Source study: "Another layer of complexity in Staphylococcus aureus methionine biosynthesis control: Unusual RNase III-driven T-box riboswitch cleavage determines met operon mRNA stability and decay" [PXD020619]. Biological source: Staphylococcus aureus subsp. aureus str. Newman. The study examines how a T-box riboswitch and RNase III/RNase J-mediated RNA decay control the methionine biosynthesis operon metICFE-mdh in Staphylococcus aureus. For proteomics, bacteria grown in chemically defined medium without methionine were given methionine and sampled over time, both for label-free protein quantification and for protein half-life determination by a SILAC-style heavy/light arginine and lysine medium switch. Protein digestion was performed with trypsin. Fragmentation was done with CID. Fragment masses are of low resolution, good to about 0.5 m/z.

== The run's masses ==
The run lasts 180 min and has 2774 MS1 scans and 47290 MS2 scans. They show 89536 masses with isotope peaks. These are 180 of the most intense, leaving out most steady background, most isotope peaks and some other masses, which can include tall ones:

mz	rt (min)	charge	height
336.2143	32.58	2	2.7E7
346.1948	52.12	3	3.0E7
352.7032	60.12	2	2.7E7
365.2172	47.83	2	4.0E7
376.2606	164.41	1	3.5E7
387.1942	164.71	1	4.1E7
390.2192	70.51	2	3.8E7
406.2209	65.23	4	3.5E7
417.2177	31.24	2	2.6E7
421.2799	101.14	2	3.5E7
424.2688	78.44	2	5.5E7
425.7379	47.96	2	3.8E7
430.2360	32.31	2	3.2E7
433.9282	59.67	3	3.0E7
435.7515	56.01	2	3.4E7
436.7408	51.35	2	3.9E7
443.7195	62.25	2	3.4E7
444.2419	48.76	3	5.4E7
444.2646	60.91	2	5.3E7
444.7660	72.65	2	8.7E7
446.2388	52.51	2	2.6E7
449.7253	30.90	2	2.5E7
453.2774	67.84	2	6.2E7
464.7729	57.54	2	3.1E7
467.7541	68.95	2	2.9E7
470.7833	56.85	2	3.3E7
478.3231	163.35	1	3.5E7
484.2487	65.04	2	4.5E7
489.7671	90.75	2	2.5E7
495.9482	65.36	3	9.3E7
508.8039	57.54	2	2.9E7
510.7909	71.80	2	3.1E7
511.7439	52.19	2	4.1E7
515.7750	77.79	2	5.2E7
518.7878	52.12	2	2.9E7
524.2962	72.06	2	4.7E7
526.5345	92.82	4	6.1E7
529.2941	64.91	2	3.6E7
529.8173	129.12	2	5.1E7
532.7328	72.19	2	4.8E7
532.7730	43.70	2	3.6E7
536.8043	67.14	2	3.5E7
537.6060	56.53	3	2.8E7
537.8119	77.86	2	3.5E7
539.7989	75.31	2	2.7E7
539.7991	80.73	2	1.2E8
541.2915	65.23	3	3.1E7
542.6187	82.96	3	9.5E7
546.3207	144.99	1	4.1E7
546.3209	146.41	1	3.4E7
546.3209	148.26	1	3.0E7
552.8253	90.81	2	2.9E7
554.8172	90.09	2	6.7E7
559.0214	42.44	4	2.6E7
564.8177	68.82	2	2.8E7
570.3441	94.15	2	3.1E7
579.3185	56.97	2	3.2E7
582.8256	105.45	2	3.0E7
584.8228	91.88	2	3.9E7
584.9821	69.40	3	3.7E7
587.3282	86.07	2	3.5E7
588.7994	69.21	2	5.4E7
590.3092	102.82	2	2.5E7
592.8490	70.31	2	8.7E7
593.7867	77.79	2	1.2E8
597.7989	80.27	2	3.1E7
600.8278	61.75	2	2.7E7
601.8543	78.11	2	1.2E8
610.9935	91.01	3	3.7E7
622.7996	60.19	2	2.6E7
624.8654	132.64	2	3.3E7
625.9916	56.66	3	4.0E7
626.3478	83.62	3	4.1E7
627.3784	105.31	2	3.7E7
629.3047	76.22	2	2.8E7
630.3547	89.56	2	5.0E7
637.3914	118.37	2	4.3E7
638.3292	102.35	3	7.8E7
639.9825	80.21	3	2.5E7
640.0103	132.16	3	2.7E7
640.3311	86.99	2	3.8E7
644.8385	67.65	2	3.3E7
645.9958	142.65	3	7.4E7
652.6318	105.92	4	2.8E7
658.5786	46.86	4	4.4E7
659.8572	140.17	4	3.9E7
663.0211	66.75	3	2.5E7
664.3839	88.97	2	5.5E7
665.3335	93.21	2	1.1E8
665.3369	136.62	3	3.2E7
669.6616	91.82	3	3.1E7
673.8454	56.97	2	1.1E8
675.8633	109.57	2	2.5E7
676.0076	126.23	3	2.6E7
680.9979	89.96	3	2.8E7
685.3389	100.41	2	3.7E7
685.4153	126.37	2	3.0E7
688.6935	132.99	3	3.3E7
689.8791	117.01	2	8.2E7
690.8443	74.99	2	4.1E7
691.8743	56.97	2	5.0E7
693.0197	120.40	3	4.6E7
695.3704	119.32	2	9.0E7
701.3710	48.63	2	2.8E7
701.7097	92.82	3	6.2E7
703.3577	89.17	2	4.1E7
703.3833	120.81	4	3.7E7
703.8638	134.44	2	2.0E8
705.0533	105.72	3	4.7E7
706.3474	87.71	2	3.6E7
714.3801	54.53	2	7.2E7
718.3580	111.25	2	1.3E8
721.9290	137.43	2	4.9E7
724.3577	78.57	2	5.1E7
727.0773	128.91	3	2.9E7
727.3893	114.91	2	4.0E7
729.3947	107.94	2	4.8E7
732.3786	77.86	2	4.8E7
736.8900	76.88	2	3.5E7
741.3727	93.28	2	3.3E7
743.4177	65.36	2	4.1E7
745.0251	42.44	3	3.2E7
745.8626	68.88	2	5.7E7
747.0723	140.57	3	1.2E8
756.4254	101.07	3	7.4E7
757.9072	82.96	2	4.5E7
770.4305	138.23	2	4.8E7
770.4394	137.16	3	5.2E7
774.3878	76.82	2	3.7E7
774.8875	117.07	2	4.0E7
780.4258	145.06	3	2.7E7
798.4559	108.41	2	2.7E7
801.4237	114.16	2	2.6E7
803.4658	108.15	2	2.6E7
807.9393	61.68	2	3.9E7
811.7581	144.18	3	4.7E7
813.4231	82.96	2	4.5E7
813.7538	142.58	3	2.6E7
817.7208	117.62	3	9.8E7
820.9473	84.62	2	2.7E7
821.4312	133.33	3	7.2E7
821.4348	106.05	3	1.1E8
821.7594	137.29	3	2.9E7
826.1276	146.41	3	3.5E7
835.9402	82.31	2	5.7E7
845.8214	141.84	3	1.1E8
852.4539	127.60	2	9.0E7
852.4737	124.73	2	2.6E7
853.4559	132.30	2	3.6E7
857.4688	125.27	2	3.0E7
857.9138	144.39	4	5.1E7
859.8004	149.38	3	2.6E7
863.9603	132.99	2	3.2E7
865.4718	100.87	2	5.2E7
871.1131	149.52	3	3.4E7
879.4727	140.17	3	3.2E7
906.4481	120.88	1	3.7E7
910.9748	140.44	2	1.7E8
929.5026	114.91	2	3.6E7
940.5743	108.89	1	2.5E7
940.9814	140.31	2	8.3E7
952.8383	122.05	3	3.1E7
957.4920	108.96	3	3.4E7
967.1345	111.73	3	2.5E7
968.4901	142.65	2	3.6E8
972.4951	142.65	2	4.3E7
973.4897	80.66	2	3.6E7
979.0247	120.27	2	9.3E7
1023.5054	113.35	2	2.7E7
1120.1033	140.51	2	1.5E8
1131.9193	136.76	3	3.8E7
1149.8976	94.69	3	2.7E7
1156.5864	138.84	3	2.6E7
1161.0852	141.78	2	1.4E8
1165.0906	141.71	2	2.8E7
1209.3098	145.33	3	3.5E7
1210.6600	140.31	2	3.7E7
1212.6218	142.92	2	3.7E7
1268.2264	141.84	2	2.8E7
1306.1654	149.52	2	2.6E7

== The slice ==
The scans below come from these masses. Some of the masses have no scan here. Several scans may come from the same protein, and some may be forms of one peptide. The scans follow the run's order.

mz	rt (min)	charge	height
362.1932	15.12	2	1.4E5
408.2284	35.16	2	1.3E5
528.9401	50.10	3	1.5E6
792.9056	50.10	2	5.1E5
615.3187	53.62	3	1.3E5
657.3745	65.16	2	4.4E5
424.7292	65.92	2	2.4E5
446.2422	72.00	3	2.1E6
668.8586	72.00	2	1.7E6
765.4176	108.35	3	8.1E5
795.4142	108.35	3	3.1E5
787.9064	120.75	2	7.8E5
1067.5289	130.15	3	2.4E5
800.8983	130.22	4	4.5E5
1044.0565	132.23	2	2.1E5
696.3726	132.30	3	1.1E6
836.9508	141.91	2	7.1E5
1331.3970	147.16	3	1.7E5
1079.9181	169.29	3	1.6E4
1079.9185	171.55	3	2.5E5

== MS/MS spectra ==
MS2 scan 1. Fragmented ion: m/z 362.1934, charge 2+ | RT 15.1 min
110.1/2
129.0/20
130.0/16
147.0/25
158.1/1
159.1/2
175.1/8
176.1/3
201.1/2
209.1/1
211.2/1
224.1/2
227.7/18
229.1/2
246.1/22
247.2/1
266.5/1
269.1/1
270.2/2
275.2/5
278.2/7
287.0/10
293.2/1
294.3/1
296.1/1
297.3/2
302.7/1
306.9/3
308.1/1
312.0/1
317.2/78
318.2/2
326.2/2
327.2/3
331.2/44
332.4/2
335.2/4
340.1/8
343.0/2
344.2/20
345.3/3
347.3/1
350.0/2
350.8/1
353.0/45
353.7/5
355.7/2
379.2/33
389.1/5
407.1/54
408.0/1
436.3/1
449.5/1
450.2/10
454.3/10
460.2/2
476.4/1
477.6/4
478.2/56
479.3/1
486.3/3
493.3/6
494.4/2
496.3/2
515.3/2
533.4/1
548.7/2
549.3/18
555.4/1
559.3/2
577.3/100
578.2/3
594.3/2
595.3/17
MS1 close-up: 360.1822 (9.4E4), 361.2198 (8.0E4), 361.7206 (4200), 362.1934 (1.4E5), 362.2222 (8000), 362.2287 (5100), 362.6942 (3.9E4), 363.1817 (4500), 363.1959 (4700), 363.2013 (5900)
Possible peptides:
1. (pyro)-QGTHAVK	very likely, 95%
From: Large ribosomal subunit protein uL4 (rplD, A6QJ91)
Explained peaks: 129.0: y1-H2O | 147.0: y1 | 227.7: y4^2 | 229.1: y2-NH3 | 246.1: y2 | 278.2: y5^2 | 306.9: y6^2 | 317.2: y3 | 353.0: parent-H2O^2 | 389.1: b4-H2O | 407.1: b4 | 408.0: b4+i | 450.2: a5 | 454.3: y4 | 478.2: b5 | 479.3: b5+i | 549.3: a6 | 559.3: b6-H2O | 577.3: b6 | 578.2: b6+i | 595.3: y6-NH3

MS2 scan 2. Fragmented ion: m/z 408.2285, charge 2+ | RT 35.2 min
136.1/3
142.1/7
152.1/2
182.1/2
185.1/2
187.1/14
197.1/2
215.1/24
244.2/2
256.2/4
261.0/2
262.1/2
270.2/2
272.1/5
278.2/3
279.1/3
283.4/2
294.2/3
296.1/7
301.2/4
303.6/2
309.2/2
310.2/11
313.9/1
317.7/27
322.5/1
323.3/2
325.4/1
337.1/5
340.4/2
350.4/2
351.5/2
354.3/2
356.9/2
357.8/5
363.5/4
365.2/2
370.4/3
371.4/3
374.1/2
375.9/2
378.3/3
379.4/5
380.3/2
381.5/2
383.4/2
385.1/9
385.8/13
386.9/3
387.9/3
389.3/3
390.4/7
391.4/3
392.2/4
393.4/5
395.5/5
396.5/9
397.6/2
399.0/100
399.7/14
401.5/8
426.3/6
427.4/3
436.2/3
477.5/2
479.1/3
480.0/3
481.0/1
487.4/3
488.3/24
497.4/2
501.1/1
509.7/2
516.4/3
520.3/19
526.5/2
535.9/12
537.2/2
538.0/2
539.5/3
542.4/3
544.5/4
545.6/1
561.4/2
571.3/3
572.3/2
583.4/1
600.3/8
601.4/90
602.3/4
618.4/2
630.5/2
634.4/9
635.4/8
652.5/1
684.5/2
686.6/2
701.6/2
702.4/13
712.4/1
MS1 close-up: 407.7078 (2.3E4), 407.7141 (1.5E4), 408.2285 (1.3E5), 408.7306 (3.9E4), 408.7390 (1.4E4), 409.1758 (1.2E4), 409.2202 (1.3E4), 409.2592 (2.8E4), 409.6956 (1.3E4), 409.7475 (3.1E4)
Possible peptides:
1. ITLSESR(+10)	near certain, 99%
From: Uncharacterized protein (NWMN_1341, A0A0H3KCR3)
Explained peaks: 185.1: y1 | 187.1: a2 | 197.1: b2-H2O | 215.1: b2 | 272.1: y2 | 310.2: b3-H2O | 399.0: parent-H2O^2 | 488.3: y4 | 601.4: y5 | 602.3: y5+i | 702.4: y6

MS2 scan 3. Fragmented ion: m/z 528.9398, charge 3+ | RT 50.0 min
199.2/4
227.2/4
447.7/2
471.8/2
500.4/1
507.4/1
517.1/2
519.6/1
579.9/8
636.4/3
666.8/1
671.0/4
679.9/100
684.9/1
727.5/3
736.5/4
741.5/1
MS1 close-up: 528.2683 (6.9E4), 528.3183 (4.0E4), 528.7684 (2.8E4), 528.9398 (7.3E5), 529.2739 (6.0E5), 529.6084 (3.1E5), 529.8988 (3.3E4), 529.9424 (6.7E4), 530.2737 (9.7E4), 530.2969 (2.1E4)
Possible peptides:
1. IISISETPNHNTMK	very likely, 90%
From: Uncharacterized protein (NWMN_1341, A0A0H3KCR3)
Explained peaks: 199.2: a2 | 227.2: b2 | 471.8: y8^2 | 579.9: y10^2 | 636.4: y11^2 | 671.0: y12-H2O^2 | 679.9: y12^2 | 736.5: y13^2

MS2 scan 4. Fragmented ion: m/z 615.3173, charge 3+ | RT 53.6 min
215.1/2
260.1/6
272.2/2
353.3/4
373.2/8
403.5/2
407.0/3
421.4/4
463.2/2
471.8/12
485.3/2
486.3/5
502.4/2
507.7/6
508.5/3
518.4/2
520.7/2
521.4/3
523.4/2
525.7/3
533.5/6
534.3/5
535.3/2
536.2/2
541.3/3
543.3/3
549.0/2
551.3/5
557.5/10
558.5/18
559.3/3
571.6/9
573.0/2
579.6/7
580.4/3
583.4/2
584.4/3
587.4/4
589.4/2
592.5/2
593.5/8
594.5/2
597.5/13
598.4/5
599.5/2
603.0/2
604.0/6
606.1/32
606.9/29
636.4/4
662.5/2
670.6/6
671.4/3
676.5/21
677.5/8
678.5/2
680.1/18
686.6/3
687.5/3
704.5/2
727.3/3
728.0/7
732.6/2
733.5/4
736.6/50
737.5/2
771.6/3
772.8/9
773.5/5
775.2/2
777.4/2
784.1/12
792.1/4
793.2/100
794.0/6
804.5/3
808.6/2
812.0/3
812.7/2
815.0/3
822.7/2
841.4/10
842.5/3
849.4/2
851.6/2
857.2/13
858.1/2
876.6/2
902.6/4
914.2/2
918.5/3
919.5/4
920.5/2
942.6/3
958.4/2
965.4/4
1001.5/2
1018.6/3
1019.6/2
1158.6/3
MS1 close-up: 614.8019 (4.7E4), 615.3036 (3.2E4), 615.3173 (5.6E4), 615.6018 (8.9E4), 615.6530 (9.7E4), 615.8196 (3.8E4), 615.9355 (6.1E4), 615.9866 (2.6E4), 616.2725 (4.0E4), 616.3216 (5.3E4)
Relative to scan 3, this peptide measures about 259.13 Da heavier. Shared peaks include that scan's y8^2, y11^2, y12^2 and y13^2. Shifted by that mass: scan 3's b2 to 486.3 (b4 here).
Possible peptides:
1. MKIISISETPNHNTMK	near certain, 99%
From: Uncharacterized protein (NWMN_1341, A0A0H3KCR3)
Explained peaks: 373.2: b3 | 471.8: y8^2 | 486.3: b4 | 571.6: y15^3 or y10-NH3^2 | 636.4: y11^2 | 676.5: b12^2 | 680.1: y12^2 | 736.6: y13^2 | 773.5: b7 | 784.1: b14^2 or y14-H2O^2 | 793.2: y14^2 | 841.4: y7 | 842.5: y7+i | 857.2: y15^2 | 902.6: b8 | 1158.6: y10

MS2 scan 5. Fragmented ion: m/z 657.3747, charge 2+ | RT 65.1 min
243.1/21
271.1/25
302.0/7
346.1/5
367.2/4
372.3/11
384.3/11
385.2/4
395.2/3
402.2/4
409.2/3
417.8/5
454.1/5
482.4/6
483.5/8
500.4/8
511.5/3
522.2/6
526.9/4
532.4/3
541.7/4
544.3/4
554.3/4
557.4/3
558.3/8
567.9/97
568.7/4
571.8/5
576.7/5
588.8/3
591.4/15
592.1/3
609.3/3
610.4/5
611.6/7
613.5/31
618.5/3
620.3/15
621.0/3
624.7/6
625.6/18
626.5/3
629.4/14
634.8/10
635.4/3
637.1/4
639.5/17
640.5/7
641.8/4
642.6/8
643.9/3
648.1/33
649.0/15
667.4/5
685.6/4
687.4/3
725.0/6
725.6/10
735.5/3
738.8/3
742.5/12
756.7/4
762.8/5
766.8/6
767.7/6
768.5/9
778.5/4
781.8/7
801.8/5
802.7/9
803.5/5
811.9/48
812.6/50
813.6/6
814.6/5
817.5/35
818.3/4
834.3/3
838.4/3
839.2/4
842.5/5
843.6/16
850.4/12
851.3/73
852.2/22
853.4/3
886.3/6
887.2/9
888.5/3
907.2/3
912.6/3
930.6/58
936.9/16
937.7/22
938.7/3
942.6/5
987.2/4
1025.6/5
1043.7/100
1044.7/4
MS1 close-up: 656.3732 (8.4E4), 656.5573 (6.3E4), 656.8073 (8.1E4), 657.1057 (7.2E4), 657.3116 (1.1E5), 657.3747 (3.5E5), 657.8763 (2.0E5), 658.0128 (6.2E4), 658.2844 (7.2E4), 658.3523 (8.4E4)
Possible peptides:
1. (cam)-NVLSTLEQPKK	likely, 80%
2. anything else	long shot, 20%
From: Large ribosomal subunit protein uL4 (rplD, A6QJ91), if the peptide is right
Explained peaks: 243.1: a2 | 271.1: b2 | 367.2: b3-NH3 | 372.3: y3 | 384.3: b3 | 385.2: b3+i | 482.4: y4-H2O | 500.4: y4 | 554.3: b5-H2O | 629.4: y5 | 648.1: parent-H2O^2 | 667.4: b6-H2O | 742.5: y6 | 843.6: y7 | 912.6: y8-H2O | 930.6: y8 | 942.6: b8 | 1025.6: y9-H2O | 1043.7: y9 | 1044.7: y9+i

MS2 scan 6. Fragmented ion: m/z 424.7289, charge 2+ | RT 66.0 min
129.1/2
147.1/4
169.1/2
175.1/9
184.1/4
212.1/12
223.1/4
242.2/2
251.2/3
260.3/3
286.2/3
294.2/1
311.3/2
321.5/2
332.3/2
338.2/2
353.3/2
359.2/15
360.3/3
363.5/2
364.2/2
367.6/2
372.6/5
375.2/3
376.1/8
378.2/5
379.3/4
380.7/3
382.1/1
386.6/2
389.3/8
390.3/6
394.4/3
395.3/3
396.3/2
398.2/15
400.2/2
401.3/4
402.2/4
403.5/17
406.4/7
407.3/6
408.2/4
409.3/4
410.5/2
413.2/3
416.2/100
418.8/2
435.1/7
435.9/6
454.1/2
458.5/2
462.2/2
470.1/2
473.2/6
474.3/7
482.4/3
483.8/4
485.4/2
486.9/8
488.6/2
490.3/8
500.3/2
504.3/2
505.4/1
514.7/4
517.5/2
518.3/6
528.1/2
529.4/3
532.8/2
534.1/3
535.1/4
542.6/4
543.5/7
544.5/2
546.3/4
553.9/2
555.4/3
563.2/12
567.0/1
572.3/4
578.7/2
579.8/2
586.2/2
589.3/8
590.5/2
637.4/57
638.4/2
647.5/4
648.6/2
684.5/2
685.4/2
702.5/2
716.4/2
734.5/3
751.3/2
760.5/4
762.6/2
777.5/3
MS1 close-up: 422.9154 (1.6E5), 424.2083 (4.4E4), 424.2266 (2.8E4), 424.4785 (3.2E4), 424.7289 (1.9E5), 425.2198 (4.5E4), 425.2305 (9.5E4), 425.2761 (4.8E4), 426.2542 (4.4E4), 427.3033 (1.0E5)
Possible peptides:
1. (+26)-ANYDVLK	likely, 80%
2. anything else	long shot, 20%
From: Large ribosomal subunit protein uL4 (rplD, A6QJ91), if the peptide is right
Explained peaks: 147.1: y1 | 184.1: a2 | 212.1: b2 | 260.3: y2 | 359.2: y3 | 360.3: y3+i | 375.2: b3 | 416.2: parent-H2O^2 | 473.2: b4-NH3 | 474.3: y4 | 490.3: b4 | 572.3: b5-NH3 | 589.3: b5 | 590.5: b5+i | 637.4: y5 | 638.4: y5+i | 751.3: y6

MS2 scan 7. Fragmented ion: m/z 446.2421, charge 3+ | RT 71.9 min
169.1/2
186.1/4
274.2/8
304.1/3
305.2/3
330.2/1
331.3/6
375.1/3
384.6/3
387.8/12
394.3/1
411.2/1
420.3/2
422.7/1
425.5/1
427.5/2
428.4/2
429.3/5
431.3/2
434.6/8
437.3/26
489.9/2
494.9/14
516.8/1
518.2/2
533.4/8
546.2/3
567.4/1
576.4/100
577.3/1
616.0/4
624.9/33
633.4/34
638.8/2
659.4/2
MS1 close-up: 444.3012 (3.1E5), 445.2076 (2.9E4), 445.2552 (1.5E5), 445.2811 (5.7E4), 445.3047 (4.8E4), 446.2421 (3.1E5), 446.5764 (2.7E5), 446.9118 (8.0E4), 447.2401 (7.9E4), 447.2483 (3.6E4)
Possible peptides:
1. ANYDVLKLDGTK	near certain, 99%
From: Large ribosomal subunit protein uL4 (rplD, A6QJ91)
Explained peaks: 186.1: b2 | 305.2: y3 | 387.8: y7^2 | 420.3: y4 | 437.3: y8^2 | 494.9: y9^2 | 533.4: y5 | 546.2: b5-NH3 | 576.4: y10^2 | 633.4: y11^2

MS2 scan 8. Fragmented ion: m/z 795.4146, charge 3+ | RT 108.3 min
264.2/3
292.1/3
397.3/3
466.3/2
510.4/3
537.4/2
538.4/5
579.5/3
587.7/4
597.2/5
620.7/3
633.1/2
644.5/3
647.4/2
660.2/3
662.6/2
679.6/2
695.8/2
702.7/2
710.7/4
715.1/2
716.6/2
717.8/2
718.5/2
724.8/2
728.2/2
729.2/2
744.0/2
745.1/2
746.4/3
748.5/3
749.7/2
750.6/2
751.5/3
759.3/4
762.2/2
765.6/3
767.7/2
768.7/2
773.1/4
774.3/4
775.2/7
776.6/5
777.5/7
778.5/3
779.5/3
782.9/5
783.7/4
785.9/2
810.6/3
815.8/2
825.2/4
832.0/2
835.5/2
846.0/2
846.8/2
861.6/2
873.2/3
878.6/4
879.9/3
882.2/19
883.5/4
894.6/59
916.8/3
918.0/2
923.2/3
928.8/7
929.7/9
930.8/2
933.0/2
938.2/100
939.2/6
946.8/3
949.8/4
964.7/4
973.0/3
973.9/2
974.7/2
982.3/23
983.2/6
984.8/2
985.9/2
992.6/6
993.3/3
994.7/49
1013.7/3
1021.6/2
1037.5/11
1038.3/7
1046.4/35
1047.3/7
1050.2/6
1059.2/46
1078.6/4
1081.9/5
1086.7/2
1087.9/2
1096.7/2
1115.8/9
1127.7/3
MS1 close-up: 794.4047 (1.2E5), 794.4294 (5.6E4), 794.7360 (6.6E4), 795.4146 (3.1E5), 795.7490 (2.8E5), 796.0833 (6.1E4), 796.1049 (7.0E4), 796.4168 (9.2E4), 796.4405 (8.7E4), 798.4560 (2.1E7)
Possible peptides: unassigned

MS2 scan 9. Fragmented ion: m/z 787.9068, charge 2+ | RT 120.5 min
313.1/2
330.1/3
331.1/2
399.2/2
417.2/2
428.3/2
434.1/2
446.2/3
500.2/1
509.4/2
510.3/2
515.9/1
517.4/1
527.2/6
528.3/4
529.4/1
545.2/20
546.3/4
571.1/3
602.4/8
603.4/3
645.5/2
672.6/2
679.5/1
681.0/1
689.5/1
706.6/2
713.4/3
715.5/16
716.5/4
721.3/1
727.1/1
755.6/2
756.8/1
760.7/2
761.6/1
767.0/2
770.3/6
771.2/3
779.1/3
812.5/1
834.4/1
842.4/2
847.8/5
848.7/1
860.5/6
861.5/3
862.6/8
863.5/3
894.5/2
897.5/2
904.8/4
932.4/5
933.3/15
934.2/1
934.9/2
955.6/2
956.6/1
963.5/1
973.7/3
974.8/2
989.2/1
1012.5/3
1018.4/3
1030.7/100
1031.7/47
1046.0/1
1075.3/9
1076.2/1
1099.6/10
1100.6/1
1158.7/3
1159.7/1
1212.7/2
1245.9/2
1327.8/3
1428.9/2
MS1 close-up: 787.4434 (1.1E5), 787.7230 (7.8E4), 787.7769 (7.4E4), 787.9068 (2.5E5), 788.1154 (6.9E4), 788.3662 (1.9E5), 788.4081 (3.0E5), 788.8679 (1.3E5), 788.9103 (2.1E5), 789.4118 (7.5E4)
Possible peptides:
1. VDDSQPAFINDILK	near certain, 99%
From: Uncharacterized protein (NWMN_1341, A0A0H3KCR3)
Explained peaks: 330.1: b3 | 417.2: b4 | 527.2: b5-H2O | 545.2: b5 | 546.3: b5+i | 602.4: y5 | 603.4: y5+i | 713.4: b7 | 715.5: y6 | 716.5: y6+i | 779.1: parent-H2O^2 | 860.5: b8 | 861.5: b8+i | 862.6: y7 | 863.5: y7+i | 955.6: b9-H2O | 973.7: b9 | 974.8: b9+i | 1030.7: y9 | 1031.7: y9+i | 1158.7: y10 | 1159.7: y10+i

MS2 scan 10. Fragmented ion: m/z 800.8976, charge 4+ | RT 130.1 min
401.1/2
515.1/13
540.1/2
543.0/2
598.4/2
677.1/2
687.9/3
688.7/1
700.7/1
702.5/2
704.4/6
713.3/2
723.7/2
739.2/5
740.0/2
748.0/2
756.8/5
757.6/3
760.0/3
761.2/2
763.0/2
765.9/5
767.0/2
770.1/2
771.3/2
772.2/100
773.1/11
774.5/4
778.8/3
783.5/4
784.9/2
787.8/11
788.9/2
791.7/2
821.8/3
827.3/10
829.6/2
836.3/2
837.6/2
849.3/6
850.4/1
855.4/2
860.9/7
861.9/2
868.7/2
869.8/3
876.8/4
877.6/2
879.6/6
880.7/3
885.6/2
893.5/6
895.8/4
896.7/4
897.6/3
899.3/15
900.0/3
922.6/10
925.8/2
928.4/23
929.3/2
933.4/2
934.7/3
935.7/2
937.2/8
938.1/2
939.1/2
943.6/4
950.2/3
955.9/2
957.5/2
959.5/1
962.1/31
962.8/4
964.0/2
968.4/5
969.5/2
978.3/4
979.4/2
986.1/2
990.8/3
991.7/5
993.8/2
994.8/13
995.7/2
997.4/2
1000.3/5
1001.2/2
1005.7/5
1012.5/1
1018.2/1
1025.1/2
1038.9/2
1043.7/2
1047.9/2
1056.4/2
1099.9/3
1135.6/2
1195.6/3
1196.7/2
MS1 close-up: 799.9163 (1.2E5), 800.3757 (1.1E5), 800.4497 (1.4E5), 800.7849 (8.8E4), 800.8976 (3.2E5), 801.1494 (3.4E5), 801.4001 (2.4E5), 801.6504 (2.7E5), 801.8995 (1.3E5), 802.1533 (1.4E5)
Possible peptides:
1. EGMTSDTYTKVDDSQPAFINDILKVEGVK	near certain, 99%
From: Uncharacterized protein (NWMN_1341, A0A0H3KCR3)
Explained peaks: 515.1: y14^3 | 772.2: y14^2 | 827.3: y22^3 or y15-H2O^2 | 879.6: y16^2 | 899.3: y24^3 | 922.6: y25-NH3^3 or y25-H2O^3 | 937.2: y17^2 | 962.1: y26^3 | 968.4: b9-H2O | 969.5: b9-H2O+i | 994.8: y18^2

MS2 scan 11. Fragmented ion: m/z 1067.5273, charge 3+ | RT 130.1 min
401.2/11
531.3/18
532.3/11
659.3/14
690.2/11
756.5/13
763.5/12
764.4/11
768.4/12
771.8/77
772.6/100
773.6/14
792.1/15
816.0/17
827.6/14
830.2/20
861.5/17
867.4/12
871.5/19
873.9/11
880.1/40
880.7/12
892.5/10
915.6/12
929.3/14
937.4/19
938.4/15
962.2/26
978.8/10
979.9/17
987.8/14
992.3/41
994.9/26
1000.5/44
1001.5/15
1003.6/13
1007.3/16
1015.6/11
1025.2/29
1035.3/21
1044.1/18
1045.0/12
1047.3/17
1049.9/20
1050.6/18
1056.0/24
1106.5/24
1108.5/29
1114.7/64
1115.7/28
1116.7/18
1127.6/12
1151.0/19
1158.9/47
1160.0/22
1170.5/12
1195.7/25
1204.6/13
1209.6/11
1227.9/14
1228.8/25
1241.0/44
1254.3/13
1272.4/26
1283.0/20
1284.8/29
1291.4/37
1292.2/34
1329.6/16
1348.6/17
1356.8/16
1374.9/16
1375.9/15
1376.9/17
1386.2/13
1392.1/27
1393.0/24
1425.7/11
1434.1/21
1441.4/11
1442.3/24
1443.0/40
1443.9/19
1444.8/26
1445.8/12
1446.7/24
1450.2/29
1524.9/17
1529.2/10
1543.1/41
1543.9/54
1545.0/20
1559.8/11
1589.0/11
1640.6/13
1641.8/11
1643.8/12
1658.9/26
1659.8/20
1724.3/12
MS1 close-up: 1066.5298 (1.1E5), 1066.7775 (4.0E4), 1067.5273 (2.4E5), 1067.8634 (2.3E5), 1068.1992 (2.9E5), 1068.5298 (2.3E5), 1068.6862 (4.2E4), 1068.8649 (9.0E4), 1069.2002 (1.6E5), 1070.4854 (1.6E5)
The same neutral mass as scan 10, in a different charge state and at about the same time. Recurring here: that scan's y14^2, y17^2 and y18^2.
Possible peptides:
1. EGMTSDTYTKVDDSQPAFINDILKVEGVK	near certain, 99%
From: Uncharacterized protein (NWMN_1341, A0A0H3KCR3)
Explained peaks: 531.3: y5 | 659.3: y6 | 771.8: y14^2 | 772.6: y7 | 773.6: y7+i | 830.2: b15^2 | 867.4: b8-H2O | 937.4: y17^2 | 987.8: b18^2 | 994.9: y18^2 | 1000.5: y9 | 1001.5: y9+i | 1035.3: b19-H2O^2 or y19-H2O^2 | 1044.1: b19^2 or y19^2 | 1108.5: y20^2 | 1114.7: y10 | 1115.7: y10+i | 1158.9: y21^2 or b21^2 | 1195.7: b11-H2O | 1227.9: y11 | 1348.6: y24^2 | 1374.9: y12 | 1375.9: y12+i | 1392.1: y25^2 | 1425.7: b13-H2O | 1442.3: y26^2 | 1543.1: y14 | 1658.9: b15 | 1659.8: b15+i

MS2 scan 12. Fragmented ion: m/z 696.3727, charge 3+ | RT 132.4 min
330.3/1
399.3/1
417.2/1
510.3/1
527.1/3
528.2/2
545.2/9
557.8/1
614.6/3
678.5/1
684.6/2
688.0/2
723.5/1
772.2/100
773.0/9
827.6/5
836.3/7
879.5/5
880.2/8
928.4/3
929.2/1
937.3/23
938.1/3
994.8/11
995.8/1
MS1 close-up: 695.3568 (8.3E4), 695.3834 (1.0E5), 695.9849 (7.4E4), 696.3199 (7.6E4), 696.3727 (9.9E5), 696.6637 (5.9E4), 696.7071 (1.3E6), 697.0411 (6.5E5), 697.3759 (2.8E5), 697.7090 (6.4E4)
Compared with scan 11, this peptide measures about 1113.46 Da lighter. Recurring here: that scan's y14^2, y17^2 and y18^2. Shifted by that mass: scan 11's b15 to 545.2 (b5 here).
Possible peptides:
1. VDDSQPAFINDILKVEGVK	near certain, 99%
From: Uncharacterized protein (NWMN_1341, A0A0H3KCR3)
Explained peaks: 527.1: b5-H2O | 545.2: b5 | 614.6: y11^2 | 772.2: y14^2 | 836.3: y15^2 | 879.5: y16^2 | 937.3: y17^2 | 994.8: y18^2

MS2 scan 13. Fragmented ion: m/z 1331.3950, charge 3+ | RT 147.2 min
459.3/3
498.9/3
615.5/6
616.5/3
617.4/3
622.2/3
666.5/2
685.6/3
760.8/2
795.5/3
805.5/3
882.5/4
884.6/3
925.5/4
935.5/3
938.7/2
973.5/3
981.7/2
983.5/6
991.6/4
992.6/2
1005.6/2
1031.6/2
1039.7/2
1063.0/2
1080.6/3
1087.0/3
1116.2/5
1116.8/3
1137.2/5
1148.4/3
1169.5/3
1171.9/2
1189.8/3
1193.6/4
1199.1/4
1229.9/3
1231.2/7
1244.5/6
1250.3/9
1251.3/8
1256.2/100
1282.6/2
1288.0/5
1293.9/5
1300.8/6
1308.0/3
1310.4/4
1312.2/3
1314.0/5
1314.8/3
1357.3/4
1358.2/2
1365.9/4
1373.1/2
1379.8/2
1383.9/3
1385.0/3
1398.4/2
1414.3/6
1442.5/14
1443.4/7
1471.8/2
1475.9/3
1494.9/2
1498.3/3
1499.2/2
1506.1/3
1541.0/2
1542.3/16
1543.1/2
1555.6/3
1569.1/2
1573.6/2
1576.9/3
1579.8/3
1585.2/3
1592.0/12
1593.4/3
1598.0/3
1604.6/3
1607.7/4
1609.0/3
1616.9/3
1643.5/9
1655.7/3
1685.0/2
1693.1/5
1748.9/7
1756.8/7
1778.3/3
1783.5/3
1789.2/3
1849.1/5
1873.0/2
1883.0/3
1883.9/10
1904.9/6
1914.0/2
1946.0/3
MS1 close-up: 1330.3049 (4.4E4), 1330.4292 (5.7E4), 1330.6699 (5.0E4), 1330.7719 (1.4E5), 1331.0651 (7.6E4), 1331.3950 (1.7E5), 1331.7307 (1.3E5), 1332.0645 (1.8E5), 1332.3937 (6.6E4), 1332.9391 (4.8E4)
Possible peptides:
1. NIPGVQVTTAQGLNVLDITNADSLVITEAAAKKVEEVLG with an M+1 precursor	long shot, 30%
2. NIPGVQVTTAQGLN(deam)VLDITNADSLVITEAAAKKVEEVLG	long shot, 10%
3. anything else	toss-up, 60%
Deamidation and a 13C precursor both add about 1 Da.
From: Large ribosomal subunit protein uL4 (rplD, A6QJ91), if the peptide is right
Explained peaks, taking the likeliest candidate: 981.7: b10 | 1193.6: y23^2 | 1250.3: y24^2 | 1506.1: y29^2 | 1592.0: y31^2

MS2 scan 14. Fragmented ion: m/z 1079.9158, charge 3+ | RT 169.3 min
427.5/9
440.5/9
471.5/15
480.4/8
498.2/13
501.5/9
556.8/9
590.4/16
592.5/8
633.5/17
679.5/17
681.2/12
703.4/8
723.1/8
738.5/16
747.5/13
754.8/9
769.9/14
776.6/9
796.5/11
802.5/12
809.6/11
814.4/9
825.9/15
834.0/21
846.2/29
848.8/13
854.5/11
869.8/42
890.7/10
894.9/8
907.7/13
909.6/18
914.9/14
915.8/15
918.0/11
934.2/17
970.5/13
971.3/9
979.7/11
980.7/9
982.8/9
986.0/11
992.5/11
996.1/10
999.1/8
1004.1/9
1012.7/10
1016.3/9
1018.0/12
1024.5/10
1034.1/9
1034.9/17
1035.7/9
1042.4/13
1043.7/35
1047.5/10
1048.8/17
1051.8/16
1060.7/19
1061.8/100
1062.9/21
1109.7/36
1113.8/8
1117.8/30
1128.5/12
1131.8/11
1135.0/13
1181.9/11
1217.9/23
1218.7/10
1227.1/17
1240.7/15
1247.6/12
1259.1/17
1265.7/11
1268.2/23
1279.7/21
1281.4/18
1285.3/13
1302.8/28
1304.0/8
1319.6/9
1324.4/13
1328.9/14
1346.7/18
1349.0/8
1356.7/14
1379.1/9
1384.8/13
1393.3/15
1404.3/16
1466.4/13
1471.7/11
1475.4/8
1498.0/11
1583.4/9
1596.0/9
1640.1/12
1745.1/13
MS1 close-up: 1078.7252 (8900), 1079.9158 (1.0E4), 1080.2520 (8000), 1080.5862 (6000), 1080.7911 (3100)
Possible peptides:
1. NIPGVQVTTAQGLN(deam)VLDITNADSLVITEAAAK	toss-up, 55%
2. N(deam)IPGVQVTTAQGLNVLDITNADSLVITEAAAK	long shot, 5%
3. anything else	toss-up, 40%
Same sequence; the site is what is uncertain.
From: Large ribosomal subunit protein uL4 (rplD, A6QJ91), if the peptide is right
Explained peaks, taking the likeliest candidate: 590.4: y6 | 703.4: y7 | 802.5: y8 | 809.6: b8 | 915.8: y9 | 1109.7: b11 | 1117.8: y11 | 1218.7: b24^2 | 1265.7: y25^2 | 1268.2: b25^2 | 1279.7: b13 | 1302.8: y13 | 1304.0: y13+i | 1475.4: b29^2

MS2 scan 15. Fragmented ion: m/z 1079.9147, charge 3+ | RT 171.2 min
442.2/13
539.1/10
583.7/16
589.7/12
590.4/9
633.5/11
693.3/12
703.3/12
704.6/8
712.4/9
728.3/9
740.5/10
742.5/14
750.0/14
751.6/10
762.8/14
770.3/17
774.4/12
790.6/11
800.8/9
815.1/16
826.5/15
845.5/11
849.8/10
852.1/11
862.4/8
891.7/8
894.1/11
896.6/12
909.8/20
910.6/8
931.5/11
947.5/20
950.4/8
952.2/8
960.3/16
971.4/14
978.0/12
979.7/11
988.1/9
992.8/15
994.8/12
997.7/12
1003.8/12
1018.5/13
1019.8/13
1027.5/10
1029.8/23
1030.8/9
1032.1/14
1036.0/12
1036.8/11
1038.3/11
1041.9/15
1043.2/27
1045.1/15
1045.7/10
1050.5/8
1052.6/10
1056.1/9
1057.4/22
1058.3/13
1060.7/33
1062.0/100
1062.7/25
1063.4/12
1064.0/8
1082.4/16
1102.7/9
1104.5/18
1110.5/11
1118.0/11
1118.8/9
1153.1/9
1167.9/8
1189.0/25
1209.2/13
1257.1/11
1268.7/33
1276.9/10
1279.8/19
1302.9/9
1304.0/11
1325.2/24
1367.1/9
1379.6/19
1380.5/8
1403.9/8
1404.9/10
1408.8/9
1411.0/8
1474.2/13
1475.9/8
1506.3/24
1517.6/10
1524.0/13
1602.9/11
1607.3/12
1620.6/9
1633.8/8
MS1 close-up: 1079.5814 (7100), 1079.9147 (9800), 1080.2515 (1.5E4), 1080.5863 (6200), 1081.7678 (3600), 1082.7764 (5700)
Possible peptides:
1. N(deam)IPGVQVTTAQGLNVLDITNADSLVITEAAAK	long shot, 15%
2. NIPGVQVTTAQGLNVLDITN(deam)ADSLVITEAAAK	long shot, 10%
3. NIPGVQVTTAQGLNVLDITNADSLVITEAAAK with an M+1 precursor	long shot, 10%
4. NIPGVQVTTAQGLN(deam)VLDITNADSLVITEAAAK	long shot, 10%
5. anything else	toss-up, 55%
From: Large ribosomal subunit protein uL4 (rplD, A6QJ91), if the peptide is right
Explained peaks, taking the likeliest candidate: 703.3: y7 | 979.7: y19^2 | 1036.0: y20^2 | 1060.7: b21^2 | 1110.5: b11 | 1302.9: y13 | 1403.9: y14

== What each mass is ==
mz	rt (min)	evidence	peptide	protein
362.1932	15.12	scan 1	(pyro)-QGTHAVK	rplD
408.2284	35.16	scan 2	ITLSESR(+10)	Uncharacterized protein (A0A0H3KCR3)
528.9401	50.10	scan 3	IISISETPNHNTMK	Uncharacterized protein (A0A0H3KCR3)
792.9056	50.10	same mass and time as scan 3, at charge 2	IISISETPNHNTMK	Uncharacterized protein (A0A0H3KCR3)
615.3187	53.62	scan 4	MKIISISETPNHNTMK	Uncharacterized protein (A0A0H3KCR3)
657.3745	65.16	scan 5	(cam)-NVLSTLEQPKK (uncertain)	rplD, if the peptide is right
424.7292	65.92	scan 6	(+26)-ANYDVLK (uncertain)	rplD, if the peptide is right
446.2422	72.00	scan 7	ANYDVLKLDGTK	rplD
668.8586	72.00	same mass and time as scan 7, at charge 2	ANYDVLKLDGTK	rplD
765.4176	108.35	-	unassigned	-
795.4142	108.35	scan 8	unassigned	-
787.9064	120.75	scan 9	VDDSQPAFINDILK	Uncharacterized protein (A0A0H3KCR3)
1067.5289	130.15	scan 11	EGMTSDTYTKVDDSQPAFINDILKVEGVK	Uncharacterized protein (A0A0H3KCR3)
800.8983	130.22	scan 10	EGMTSDTYTKVDDSQPAFINDILKVEGVK	Uncharacterized protein (A0A0H3KCR3)
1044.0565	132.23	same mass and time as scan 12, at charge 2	VDDSQPAFINDILKVEGVK	Uncharacterized protein (A0A0H3KCR3)
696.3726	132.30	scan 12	VDDSQPAFINDILKVEGVK	Uncharacterized protein (A0A0H3KCR3)
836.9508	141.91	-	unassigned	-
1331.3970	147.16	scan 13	NIPGVQVTTAQGLNVLDITNADSLVITEAAAKKVEEVLG with an M+1 precursor (only a guess)	rplD, if the peptide is right
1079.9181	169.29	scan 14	NIPGVQVTTAQGLN(deam)VLDITNADSLVITEAAAK (uncertain)	rplD, if the peptide is right
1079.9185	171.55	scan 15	N(deam)IPGVQVTTAQGLNVLDITNADSLVITEAAAK (only a guess)	rplD, if the peptide is right

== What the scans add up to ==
- Scans 1 and 7: 2 peptides of Large ribosomal subunit protein uL4 (rplD, A6QJ91). These scans cover residues 2-13 and 46-52 of its 207 residues. Scans 5, 6, 13, 14 and 15 may belong here too.
- Scans 2, 3, 4, 9, 10, 11 and 12: 6 peptides of Uncharacterized protein (NWMN_1341, A0A0H3KCR3). These scans cover residues 1-52 of its 83 residues.